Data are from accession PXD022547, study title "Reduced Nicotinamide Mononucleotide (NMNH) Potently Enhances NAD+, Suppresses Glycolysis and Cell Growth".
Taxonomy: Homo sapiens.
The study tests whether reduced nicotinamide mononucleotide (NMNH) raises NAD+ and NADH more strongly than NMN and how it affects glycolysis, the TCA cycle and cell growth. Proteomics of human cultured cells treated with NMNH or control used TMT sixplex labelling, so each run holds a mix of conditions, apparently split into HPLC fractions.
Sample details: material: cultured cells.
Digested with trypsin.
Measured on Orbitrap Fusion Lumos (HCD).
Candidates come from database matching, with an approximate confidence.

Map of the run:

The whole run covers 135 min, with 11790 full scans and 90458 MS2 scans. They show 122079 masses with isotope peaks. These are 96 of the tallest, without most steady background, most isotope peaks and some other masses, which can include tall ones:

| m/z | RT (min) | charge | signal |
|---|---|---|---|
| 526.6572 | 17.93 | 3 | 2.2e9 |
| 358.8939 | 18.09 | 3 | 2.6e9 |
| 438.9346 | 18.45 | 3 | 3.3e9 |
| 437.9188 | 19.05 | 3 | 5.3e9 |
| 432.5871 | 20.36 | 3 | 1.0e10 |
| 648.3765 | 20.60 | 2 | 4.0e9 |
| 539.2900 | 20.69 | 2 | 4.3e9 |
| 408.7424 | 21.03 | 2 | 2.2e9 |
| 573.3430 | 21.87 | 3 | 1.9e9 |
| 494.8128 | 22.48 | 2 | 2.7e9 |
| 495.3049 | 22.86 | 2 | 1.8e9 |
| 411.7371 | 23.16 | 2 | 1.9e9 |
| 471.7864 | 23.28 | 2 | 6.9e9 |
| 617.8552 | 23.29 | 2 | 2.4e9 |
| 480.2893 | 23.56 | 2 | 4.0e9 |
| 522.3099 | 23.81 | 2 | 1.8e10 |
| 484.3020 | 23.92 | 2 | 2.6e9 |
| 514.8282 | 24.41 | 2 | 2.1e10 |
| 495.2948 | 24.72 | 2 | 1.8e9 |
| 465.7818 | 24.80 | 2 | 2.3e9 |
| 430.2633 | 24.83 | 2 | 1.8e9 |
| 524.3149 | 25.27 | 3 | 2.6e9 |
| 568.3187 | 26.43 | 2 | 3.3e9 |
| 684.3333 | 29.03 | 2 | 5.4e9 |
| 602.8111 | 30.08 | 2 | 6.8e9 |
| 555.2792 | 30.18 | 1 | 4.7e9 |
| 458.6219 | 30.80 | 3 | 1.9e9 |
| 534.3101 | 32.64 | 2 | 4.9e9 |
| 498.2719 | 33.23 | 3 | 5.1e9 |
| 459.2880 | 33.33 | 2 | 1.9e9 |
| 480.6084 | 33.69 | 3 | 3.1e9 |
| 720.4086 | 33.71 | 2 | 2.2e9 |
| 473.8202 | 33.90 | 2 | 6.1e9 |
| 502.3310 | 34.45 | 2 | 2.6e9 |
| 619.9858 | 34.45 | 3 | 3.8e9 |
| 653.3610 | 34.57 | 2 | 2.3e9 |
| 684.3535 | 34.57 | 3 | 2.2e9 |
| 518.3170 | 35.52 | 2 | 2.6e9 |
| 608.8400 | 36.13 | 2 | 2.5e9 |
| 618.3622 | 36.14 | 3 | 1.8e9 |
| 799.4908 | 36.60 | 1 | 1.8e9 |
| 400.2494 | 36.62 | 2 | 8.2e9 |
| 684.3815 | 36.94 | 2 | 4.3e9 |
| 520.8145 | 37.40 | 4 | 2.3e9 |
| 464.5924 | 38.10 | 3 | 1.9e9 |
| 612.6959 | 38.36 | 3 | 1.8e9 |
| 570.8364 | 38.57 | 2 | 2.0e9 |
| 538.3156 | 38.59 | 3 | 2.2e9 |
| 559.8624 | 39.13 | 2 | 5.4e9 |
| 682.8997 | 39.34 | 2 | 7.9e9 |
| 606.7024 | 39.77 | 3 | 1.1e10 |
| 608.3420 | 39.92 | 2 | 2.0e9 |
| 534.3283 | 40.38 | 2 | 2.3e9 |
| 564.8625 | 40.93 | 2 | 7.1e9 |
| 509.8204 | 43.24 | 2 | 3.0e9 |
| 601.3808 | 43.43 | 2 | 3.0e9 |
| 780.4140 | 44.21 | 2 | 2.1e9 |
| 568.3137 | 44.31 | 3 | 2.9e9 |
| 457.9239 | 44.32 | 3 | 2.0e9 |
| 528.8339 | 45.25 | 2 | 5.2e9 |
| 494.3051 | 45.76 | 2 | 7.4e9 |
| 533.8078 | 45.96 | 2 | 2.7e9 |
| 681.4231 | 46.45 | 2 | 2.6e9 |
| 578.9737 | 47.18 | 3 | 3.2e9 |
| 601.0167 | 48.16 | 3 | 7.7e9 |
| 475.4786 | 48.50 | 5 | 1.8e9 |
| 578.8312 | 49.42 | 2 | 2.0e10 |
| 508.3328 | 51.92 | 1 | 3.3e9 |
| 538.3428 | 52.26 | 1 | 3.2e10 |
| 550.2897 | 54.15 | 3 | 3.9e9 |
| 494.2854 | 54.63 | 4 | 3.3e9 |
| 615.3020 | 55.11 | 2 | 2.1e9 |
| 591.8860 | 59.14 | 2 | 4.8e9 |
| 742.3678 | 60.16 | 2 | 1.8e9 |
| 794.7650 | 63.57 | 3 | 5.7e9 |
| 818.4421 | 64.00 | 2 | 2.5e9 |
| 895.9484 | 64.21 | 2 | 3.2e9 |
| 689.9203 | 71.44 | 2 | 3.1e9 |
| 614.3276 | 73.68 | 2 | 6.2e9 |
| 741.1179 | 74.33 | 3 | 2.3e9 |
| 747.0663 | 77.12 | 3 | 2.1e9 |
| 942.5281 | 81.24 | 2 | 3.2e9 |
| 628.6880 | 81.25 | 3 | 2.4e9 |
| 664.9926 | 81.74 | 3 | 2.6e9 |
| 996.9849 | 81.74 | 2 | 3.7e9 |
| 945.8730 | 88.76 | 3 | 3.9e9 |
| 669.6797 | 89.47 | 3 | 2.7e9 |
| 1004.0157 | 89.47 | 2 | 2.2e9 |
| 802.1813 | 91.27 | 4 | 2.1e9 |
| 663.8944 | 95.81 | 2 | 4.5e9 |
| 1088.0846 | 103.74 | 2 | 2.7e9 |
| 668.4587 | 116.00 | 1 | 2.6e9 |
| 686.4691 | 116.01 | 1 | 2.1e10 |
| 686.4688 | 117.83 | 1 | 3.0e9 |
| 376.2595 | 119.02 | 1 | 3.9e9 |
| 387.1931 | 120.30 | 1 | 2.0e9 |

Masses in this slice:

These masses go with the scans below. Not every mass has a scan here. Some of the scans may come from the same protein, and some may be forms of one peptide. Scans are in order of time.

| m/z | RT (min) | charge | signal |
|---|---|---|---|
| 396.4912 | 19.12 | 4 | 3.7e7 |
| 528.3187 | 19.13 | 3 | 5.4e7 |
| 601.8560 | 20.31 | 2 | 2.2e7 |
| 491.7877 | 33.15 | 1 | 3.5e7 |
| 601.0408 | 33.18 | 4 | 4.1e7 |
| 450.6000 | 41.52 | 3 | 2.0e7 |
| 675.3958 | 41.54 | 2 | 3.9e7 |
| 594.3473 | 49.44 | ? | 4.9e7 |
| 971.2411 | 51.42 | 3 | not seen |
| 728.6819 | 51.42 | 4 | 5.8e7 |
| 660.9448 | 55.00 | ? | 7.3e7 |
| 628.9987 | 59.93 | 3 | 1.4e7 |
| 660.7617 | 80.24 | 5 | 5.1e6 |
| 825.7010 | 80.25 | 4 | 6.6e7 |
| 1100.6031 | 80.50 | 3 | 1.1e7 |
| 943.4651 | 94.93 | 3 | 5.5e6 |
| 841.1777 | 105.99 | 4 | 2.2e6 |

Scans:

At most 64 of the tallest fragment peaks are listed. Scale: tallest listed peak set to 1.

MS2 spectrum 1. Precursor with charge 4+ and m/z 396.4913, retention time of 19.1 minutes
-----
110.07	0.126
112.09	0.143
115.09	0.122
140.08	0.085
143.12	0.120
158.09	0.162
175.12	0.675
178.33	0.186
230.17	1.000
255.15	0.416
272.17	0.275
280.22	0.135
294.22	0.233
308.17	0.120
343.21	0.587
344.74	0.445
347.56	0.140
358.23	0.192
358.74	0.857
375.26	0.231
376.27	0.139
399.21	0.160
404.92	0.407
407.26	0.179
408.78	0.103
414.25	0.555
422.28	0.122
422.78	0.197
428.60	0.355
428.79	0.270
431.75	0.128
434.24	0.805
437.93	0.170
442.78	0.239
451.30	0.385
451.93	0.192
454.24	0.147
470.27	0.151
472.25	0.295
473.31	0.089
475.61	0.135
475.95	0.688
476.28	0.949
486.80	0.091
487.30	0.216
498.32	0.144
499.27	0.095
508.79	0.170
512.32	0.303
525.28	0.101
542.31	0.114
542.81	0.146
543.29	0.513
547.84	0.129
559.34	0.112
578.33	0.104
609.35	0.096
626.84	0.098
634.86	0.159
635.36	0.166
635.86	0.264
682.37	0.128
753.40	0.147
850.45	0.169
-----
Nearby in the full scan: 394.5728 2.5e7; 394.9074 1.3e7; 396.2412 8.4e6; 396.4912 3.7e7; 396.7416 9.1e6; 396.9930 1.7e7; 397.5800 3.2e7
Best hit: [TMT6plex]-K[TMT6plex]EPARAEAPR
Match confidence: 99%
Ion assignments:
175.12 → y1
272.17 → y2
343.21 → y3
472.25 → y4
543.29 → y5
434.24 → y8++
294.22 → b1++
358.74 → b2++
407.26 → b3++
442.78 → b4++
347.56 → b5+++
414.25 → b7+++
437.93 → b8+++
158.09 → y1-NH3
255.15 → y2-NH3
454.24 → y4-H2O
525.28 → y5-H2O
682.37 → y6-NH3
753.40 → y7-NH3
850.45 → y8-NH3
512.32 → b5-NH3++
547.84 → b6-NH3++
112.09 → imm(R-NH3)
230.17 → whole tag

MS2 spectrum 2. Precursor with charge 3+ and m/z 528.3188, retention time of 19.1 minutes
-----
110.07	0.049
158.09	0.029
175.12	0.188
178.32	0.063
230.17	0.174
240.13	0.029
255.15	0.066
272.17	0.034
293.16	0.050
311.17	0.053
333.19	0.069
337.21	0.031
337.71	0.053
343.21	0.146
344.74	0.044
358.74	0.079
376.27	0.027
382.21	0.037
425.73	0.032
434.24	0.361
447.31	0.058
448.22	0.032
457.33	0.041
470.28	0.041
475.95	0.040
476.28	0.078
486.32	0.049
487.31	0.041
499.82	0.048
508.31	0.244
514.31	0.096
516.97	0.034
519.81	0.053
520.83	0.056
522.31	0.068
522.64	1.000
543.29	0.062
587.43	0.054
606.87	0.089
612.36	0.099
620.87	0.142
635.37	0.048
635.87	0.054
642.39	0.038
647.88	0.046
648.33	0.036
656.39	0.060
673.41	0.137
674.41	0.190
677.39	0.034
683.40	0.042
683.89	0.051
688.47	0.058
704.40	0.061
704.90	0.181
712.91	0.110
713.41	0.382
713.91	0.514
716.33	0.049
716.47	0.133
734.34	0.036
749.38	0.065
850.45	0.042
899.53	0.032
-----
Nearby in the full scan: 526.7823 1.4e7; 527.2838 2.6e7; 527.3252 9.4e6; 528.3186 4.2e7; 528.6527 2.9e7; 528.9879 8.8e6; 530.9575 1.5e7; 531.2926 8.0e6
Same neutral mass as scan 1, at another charge and at about the same time. The peaks in common include that scan's b2++, y1, y2, y3, y5 and y8++.
Best hit: [TMT6plex]-K[TMT6plex]EPARAEAPR
Match confidence: 99%
Ion assignments:
175.12 → y1
272.17 → y2
343.21 → y3
543.29 → y5
434.24 → y8++
587.43 → b1
716.47 → b2
358.74 → b2++
520.83 → b5++
620.87 → b7++
656.39 → b8++
158.09 → y1-NH3
255.15 → y2-NH3
850.45 → y8-NH3
425.73 → y8-NH3++
612.36 → b7-NH3++
647.88 → b8-NH3++
688.47 → a2
522.31 → prec-H2O+++
522.64 → prec-NH3+++
230.17 → whole tag

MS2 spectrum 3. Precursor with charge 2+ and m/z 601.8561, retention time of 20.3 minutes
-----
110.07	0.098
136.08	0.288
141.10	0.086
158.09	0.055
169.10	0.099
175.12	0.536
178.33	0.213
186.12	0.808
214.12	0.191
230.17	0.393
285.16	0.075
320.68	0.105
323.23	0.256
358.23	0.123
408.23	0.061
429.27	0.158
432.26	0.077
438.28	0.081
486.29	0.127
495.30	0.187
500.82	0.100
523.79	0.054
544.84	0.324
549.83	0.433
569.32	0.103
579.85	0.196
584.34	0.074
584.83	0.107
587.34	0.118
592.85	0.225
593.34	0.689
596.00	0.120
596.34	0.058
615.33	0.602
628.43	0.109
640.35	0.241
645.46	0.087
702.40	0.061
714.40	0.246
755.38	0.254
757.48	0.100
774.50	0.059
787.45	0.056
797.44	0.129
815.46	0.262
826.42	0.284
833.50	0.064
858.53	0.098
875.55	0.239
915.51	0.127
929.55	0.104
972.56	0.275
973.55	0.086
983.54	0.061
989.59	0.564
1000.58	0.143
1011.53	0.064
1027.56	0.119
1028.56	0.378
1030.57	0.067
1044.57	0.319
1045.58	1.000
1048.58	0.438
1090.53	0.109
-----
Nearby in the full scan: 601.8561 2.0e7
Best hit: NVNTEK[TMT6plex]LR
Match confidence: 99%
Ion assignments:
175.12 → y1
645.46 → y3
774.50 → y4
875.55 → y5
438.28 → y5++
989.59 → y6
495.30 → y6++
544.84 → y7++
214.12 → b2
915.51 → b6
158.09 → y1-NH3
628.43 → y3-NH3
757.48 → y4-NH3
858.53 → y5-NH3
429.27 → y5-H2O++
972.56 → y6-NH3
186.12 → a2
592.85 → prec-H2O++
593.34 → prec-NH3++
230.17 → whole tag

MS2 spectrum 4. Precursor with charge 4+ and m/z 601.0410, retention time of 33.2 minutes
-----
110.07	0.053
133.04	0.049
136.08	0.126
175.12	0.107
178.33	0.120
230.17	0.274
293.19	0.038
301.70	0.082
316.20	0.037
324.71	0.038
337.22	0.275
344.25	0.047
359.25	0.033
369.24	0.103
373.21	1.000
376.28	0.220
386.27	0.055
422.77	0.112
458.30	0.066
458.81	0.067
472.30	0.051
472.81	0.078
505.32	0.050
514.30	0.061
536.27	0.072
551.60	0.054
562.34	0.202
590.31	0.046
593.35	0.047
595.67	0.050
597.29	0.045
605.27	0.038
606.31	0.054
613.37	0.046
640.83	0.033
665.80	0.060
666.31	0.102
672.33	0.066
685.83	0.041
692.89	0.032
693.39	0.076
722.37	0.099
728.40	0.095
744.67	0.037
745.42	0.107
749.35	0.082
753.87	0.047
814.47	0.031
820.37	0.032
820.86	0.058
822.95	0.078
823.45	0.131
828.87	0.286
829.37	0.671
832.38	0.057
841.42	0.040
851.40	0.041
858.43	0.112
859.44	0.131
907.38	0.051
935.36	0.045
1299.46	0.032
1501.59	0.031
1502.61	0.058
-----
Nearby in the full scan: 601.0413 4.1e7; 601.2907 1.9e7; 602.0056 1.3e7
Best hit: [TMT6plex]-RPFDPNDRC[Carbamidomethyl]YEC[Carbamidomethyl]GEK[TMT6plex]
Match confidence: 99%
Ion assignments:
376.28 → y1
505.32 → y2
562.34 → y3
722.37 → y4
851.40 → y5
665.80 → y8++
828.87 → y11++
386.27 → b1
745.42 → b4
373.21 → b4++
536.27 → b7++
359.25 → y1-NH3
613.37 → b3-NH3
728.40 → b4-NH3
685.83 → b9-NH3++
133.04 → imm(C(cam))
136.08 → imm(Y)
230.17 → whole tag

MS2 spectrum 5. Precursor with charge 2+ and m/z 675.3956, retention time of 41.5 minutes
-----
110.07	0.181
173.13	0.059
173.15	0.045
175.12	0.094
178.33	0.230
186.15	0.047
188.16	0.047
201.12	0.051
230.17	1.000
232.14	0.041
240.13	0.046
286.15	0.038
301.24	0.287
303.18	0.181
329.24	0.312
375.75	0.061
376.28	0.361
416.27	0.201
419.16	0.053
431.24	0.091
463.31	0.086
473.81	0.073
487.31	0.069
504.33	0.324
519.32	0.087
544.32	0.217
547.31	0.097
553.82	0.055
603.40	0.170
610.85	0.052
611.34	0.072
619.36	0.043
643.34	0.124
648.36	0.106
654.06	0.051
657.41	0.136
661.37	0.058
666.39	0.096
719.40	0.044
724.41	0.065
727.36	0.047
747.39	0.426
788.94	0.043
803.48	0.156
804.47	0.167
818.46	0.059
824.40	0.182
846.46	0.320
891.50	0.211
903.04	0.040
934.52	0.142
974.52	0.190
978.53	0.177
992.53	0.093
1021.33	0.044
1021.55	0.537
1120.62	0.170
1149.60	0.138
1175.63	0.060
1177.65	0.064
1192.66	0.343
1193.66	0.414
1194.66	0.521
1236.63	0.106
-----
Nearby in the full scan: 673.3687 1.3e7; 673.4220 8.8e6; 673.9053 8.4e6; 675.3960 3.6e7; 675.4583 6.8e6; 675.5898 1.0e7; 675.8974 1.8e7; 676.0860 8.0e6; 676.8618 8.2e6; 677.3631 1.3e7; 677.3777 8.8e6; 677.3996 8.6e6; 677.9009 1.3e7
Best hit: [TMT6plex]-VSMEAVQK[TMT6plex]
Match confidence: 99%
Ion assignments:
376.28 → y1
504.33 → y2
603.40 → y3
803.48 → y5
934.52 → y6
1021.55 → y7
329.24 → b1
416.27 → b2
547.31 → b3
747.39 → b5
846.46 → b6
974.52 → b7
487.31 → y2-NH3
301.24 → a1
519.32 → a3
719.40 → a5
818.46 → a6
666.39 → prec-H2O++
419.16 → SMEA internal
230.17 → whole tag

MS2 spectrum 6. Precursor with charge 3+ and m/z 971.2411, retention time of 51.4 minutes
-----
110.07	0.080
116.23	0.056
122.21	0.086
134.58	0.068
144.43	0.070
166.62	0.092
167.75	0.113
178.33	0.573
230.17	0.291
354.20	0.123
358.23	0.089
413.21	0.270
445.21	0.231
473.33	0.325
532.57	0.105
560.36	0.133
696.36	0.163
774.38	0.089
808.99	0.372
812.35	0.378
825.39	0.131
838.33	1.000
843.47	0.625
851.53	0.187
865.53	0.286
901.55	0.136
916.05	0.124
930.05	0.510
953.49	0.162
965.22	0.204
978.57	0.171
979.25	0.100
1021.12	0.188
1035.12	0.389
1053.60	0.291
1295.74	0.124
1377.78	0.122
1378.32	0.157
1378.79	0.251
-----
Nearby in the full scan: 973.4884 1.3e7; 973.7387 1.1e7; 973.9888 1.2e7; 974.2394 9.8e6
Best hit: [TMT6plex]-K[TMT6plex]GQEVC[Carbamidomethyl]VK[TMT6plex]IEPIPGESPK[TMT6plex]
Match confidence: 90%
Ion assignments:
473.33 → y2
560.36 → y3
843.47 → y6
1053.60 → y8
1295.74 → y10
901.55 → b4
808.99 → b8++
865.53 → b9++
930.05 → b10++
978.57 → b11++
1035.12 → b12++
965.22 → prec-H2O+++
230.17 → whole tag

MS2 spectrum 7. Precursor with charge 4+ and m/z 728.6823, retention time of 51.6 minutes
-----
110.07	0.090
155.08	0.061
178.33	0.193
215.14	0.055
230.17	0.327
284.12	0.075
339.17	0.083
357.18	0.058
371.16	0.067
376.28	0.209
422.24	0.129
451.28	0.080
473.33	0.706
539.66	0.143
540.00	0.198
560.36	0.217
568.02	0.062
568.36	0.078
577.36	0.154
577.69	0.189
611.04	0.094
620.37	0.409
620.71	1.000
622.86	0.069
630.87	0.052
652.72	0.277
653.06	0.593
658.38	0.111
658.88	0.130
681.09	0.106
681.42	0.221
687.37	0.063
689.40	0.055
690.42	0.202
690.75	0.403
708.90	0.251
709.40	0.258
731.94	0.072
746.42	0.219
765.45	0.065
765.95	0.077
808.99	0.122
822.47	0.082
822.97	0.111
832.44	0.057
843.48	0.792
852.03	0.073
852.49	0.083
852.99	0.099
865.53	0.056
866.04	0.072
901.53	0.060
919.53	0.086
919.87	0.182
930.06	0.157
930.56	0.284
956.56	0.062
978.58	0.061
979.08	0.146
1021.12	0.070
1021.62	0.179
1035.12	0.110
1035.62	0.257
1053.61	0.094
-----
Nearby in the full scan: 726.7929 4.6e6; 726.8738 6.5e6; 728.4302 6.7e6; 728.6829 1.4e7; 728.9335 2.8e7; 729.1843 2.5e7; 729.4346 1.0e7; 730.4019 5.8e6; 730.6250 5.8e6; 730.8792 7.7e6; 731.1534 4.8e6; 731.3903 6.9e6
The same neutral mass as scan 6, in a different charge state and at about the same time. Shared peaks include that scan's b9++, b10++, b11++, b12++, y2, y3, y6 and y8.
Best hit: [TMT6plex]-K[TMT6plex]GQEVC[Carbamidomethyl]VK[TMT6plex]IEPIPGESPK[TMT6plex]
Match confidence: 99%
Ion assignments:
376.28 → y1
473.33 → y2
560.36 → y3
689.40 → y4
746.42 → y5
843.48 → y6
422.24 → y6++
956.56 → y7
1053.61 → y8
451.28 → b4++
808.99 → b8++
539.66 → b8+++
865.53 → b9++
577.36 → b9+++
930.06 → b10++
620.37 → b10+++
978.58 → b11++
652.72 → b11+++
1035.12 → b12++
690.42 → b12+++
155.08 → PG internal
284.12 → PGE internal
339.17 → QEV-H2O internal
357.18 → QEV internal
371.16 → PGES internal
230.17 → whole tag
540.00 → b8+++ 13C
577.69 → b9+++ 13C
653.06 → b11+++ 13C
690.75 → b12+++ 13C
866.04 → b9++ 13C
930.56 → b10++ 13C
1035.62 → b12++ 13C

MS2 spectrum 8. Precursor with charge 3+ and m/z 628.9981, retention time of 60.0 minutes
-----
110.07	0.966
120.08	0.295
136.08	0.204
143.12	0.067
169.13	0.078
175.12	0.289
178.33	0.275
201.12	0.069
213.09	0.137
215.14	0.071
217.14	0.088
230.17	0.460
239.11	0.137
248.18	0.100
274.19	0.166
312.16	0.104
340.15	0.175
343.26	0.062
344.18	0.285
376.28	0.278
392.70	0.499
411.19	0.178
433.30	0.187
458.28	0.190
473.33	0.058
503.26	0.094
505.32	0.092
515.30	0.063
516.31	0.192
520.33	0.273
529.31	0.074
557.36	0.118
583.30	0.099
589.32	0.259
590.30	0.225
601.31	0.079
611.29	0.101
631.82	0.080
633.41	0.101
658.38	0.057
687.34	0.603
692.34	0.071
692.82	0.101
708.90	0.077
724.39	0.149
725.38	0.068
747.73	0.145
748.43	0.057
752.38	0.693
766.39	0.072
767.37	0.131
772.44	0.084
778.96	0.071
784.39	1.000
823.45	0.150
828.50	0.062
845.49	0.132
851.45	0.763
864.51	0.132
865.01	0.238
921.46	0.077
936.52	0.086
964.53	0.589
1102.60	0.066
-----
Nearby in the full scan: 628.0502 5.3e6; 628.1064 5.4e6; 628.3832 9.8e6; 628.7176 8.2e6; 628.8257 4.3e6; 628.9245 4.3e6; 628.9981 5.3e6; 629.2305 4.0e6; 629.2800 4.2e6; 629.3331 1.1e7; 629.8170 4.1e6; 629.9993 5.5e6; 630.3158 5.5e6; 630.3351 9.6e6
Best hit: [TMT6plex]-LDMYVLHPPSAGAER
Match confidence: 99%
Ion assignments:
175.12 → y1
503.26 → y5
590.30 → y6
687.34 → y7
344.18 → y7++
784.39 → y8
392.70 → y8++
921.46 → y9
343.26 → b1
458.28 → b2
589.32 → b3
752.38 → b4
851.45 → b5
964.53 → b6
766.39 → y8-H2O
767.37 → y8-NH3
724.39 → a4
110.07 → imm(H)
136.08 → imm(Y)
230.17 → whole tag

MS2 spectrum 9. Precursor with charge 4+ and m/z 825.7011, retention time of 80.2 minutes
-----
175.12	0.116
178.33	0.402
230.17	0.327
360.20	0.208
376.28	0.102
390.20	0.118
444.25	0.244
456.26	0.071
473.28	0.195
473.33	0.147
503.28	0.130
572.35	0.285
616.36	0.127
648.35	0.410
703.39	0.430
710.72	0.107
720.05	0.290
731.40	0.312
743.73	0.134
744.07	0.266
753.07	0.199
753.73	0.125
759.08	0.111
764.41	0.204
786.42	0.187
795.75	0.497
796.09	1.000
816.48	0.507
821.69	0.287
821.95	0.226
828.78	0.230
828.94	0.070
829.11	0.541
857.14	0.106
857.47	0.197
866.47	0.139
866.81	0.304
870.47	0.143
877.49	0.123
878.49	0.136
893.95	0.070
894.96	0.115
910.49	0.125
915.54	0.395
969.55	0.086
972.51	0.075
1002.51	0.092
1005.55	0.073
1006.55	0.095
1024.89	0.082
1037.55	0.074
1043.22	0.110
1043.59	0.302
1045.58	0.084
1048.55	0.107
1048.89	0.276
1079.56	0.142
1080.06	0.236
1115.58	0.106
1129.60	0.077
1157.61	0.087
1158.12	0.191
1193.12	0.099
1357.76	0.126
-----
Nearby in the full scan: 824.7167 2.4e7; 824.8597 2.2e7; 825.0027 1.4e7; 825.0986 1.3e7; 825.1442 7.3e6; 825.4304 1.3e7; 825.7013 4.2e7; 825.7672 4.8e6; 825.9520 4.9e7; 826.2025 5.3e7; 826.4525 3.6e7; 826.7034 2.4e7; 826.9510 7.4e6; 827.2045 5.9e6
Best hit: [TMT6plex]-C[Carbamidomethyl]LLDRVPEEEK[TMT6plex]DTNVQVLMVLGAGR
Match confidence: 99%
Ion assignments:
175.12 → y1
360.20 → y4
473.28 → y5
572.35 → y6
703.39 → y7
816.48 → y8
915.54 → y9
1043.59 → y10
1357.76 → y13
1157.61 → y19++
857.14 → y21+++
390.20 → b1
503.28 → b2
616.36 → b3
731.40 → b4
444.25 → b5++
648.35 → b12+++
1079.56 → b14++
720.05 → b14+++
753.07 → b15+++
1193.12 → b16++
795.75 → b16+++
828.78 → b17+++
866.47 → b18+++
456.26 → y5-NH3
870.47 → b5-NH3
969.55 → b6-NH3
230.17 → whole tag
796.09 → b16+++ 13C
829.11 → b17+++ 13C
866.81 → b18+++ 13C
1080.06 → b14++ 13C
1158.12 → y19++ 13C

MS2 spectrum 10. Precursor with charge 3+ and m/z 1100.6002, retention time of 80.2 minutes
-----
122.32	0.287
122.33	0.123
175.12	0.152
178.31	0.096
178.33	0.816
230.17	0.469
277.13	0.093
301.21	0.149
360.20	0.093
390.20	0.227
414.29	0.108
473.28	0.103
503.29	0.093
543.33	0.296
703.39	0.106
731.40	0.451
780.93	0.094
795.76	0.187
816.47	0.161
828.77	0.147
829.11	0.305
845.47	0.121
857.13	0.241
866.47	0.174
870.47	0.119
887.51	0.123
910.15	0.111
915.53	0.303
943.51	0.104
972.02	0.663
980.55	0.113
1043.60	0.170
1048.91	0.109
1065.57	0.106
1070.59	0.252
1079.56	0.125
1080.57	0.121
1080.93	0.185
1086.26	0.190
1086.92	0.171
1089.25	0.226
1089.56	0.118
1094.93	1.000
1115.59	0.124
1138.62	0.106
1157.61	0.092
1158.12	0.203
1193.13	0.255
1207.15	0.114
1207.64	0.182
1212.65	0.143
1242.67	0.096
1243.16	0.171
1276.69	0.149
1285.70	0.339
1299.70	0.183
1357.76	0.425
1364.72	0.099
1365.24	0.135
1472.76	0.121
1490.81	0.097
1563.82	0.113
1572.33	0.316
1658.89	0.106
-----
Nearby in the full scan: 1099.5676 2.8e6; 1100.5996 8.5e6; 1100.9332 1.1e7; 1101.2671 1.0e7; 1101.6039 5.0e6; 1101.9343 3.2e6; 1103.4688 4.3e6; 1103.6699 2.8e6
The same neutral mass as scan 9, at another charge and at about the same time. Shared peaks include that scan's y4, y5, y7, y8, y9, y10, y13 and y19++.
Best hit: [TMT6plex]-C[Carbamidomethyl]LLDRVPEEEK[TMT6plex]DTNVQVLMVLGAGR
Match confidence: 99%
Ion assignments:
175.12 → y1
360.20 → y4
473.28 → y5
703.39 → y7
816.47 → y8
915.53 → y9
1043.60 → y10
1357.76 → y13
1472.76 → y14
1157.61 → y19++
1207.15 → y20++
390.20 → b1
503.29 → b2
731.40 → b4
887.51 → b5
1212.65 → b8
972.02 → b12++
1079.56 → b14++
1193.13 → b16++
1242.67 → b17++
1364.72 → b19++
1276.69 → y21-NH3++
870.47 → b5-NH3
1490.81 → b22-NH3++
1094.93 → prec-NH3+++
230.17 → whole tag
1158.12 → y19++ 13C
1243.16 → b17++ 13C

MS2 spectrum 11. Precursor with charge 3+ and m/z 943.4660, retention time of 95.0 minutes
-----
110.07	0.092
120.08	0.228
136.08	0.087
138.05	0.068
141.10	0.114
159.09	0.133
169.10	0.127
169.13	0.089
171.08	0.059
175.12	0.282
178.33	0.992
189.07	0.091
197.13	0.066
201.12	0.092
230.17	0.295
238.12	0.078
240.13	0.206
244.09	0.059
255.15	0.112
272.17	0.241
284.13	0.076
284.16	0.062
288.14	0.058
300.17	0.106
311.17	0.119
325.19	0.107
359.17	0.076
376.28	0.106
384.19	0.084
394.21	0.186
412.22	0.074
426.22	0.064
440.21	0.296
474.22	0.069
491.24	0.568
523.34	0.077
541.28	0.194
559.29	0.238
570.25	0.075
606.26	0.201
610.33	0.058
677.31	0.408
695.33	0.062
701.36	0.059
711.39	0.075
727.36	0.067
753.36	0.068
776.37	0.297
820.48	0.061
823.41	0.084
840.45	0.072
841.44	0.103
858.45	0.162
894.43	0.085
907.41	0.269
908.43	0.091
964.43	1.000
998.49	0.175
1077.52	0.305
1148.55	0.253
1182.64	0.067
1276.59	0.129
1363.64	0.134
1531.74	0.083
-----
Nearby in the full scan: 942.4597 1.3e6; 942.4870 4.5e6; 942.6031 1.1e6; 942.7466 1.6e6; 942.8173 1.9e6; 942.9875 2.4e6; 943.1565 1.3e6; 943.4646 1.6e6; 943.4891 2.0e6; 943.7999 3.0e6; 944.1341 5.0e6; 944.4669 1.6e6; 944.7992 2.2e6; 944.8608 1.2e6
Best hit: WLPAAATFPVQDPASGAALGMVADC[Carbamidomethyl]GVR
Match confidence: 99%
Ion assignments:
175.12 → y1
491.24 → y4
606.26 → y5
677.31 → y6
776.37 → y7
907.41 → y8
964.43 → y9
1077.52 → y10
1148.55 → y11
1276.59 → y13
1363.64 → y14
1531.74 → y16
300.17 → b2
610.33 → b6
711.39 → b7
858.45 → b8
1182.64 → b11
474.22 → y4-NH3
840.45 → b8-H2O
272.17 → a2
141.10 → PA-CO internal
169.10 → PA internal
169.13 → PV-CO internal
189.07 → GM internal
197.13 → PV internal
240.13 → PAA internal
244.09 → QD internal
284.13 → DPA internal
288.14 → GMV internal
311.17 → PAAA internal
325.19 → PVQ internal
359.17 → GMVA internal
384.19 → PASGA internal
412.22 → PAAAT internal
440.21 → PVQD internal
559.29 → PAAATF internal
120.08 → imm(F)
159.09 → imm(W)

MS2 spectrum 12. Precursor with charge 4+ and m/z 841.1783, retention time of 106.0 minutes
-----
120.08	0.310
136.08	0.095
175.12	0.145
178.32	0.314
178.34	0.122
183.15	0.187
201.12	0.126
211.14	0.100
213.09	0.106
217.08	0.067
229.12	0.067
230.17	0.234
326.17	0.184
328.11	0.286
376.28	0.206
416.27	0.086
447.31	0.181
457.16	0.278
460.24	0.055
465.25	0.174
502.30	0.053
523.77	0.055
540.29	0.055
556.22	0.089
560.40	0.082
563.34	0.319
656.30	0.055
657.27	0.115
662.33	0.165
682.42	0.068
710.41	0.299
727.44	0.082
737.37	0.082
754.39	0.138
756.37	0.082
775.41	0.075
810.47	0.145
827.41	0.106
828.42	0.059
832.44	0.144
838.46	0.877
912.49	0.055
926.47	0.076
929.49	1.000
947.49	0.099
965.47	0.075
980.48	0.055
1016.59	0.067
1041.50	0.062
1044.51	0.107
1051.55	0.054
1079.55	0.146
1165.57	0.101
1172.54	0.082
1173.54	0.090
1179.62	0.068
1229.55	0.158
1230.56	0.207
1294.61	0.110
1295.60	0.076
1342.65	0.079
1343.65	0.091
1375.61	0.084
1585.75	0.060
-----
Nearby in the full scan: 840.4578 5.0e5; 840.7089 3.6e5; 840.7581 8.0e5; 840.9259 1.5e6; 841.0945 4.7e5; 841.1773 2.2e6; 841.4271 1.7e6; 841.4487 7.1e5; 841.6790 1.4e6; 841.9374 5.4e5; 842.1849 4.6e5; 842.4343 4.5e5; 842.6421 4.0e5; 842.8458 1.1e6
Best hit: [TMT6plex]-VSFFQPDDEVVGILPLDSEDPGLC[Carbamidomethyl]EVVR selected as M+1
Match confidence: 99%
Ion assignments:
175.12 → y1
502.30 → y4
662.33 → y5
775.41 → y6
832.44 → y7
929.49 → y8
465.25 → y8++
1044.51 → y9
1173.54 → y10
1375.61 → y12
1585.75 → y14
416.27 → b2
563.34 → b3
710.41 → b4
838.46 → b5
1165.57 → b8
1294.61 → b9
810.47 → a5
183.15 → LP-CO internal
201.12 → EV-CO internal
211.14 → LP internal
213.09 → PD internal
217.08 → SE internal
229.12 → EV internal
326.17 → PLD internal
328.11 → PDD internal
457.16 → PDDE internal
556.22 → PDDEV internal
656.30 → PGLC[Carbamidomethyl]EV internal
657.27 → PLDSED internal
120.08 → imm(F)
230.17 → whole tag

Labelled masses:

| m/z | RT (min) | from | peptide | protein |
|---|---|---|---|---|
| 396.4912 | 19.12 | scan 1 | [TMT6plex]-K[TMT6plex]EPARAEAPR | MAP1S |
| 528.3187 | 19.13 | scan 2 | [TMT6plex]-K[TMT6plex]EPARAEAPR | MAP1S |
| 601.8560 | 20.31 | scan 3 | NVNTEK[TMT6plex]LR | EIF5B |
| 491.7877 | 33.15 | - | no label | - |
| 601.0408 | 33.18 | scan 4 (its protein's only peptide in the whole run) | [TMT6plex]-RPFDPNDRC[Carbamidomethyl]YEC[Carbamidomethyl]GEK[TMT6plex] | SRSF7 (rests on one peptide) |
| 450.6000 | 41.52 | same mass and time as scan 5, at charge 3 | [TMT6plex]-VSMEAVQK[TMT6plex] | CRYZL1 |
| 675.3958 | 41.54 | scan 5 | [TMT6plex]-VSMEAVQK[TMT6plex] | CRYZL1 |
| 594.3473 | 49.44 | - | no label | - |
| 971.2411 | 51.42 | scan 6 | [TMT6plex]-K[TMT6plex]GQEVC[Carbamidomethyl]VK[TMT6plex]IEPIPGESPK[TMT6plex] | EIF5B |
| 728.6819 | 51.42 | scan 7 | [TMT6plex]-K[TMT6plex]GQEVC[Carbamidomethyl]VK[TMT6plex]IEPIPGESPK[TMT6plex] | EIF5B |
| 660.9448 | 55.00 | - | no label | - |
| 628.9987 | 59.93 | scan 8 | [TMT6plex]-LDMYVLHPPSAGAER | MAP1S |
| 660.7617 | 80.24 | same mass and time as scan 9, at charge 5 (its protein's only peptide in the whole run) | [TMT6plex]-C[Carbamidomethyl]LLDRVPEEEK[TMT6plex]DTNVQVLMVLGAGR | PRMT5 (rests on one peptide) |
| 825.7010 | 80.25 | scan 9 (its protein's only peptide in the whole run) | [TMT6plex]-C[Carbamidomethyl]LLDRVPEEEK[TMT6plex]DTNVQVLMVLGAGR | PRMT5 (rests on one peptide) |
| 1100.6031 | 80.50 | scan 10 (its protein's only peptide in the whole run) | [TMT6plex]-C[Carbamidomethyl]LLDRVPEEEK[TMT6plex]DTNVQVLMVLGAGR | PRMT5 (rests on one peptide) |
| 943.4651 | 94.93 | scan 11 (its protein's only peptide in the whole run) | WLPAAATFPVQDPASGAALGMVADC[Carbamidomethyl]GVR | ALDH5A1 (rests on one peptide) |
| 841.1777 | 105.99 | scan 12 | [TMT6plex]-VSFFQPDDEVVGILPLDSEDPGLC[Carbamidomethyl]EVVR selected as M+1 | CRYZL1 |

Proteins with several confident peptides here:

- Scans 1, 2 and 8: 2 peptides of Microtubule-associated protein 1S (MAP1S, Q66K74). These scans cover residues 393-407 and 504-513 of its 1059 residues.
- Scans 3, 6 and 7: 2 peptides of Eukaryotic translation initiation factor 5B (EIF5B, O60841). These scans cover residues 623-630 and 1153-1170 of its 1220 residues.
- Scans 5 and 12: 2 peptides of Quinone oxidoreductase-like protein 1 (CRYZL1, O95825). These scans cover residues 77-104 and 331-338 of its 349 residues.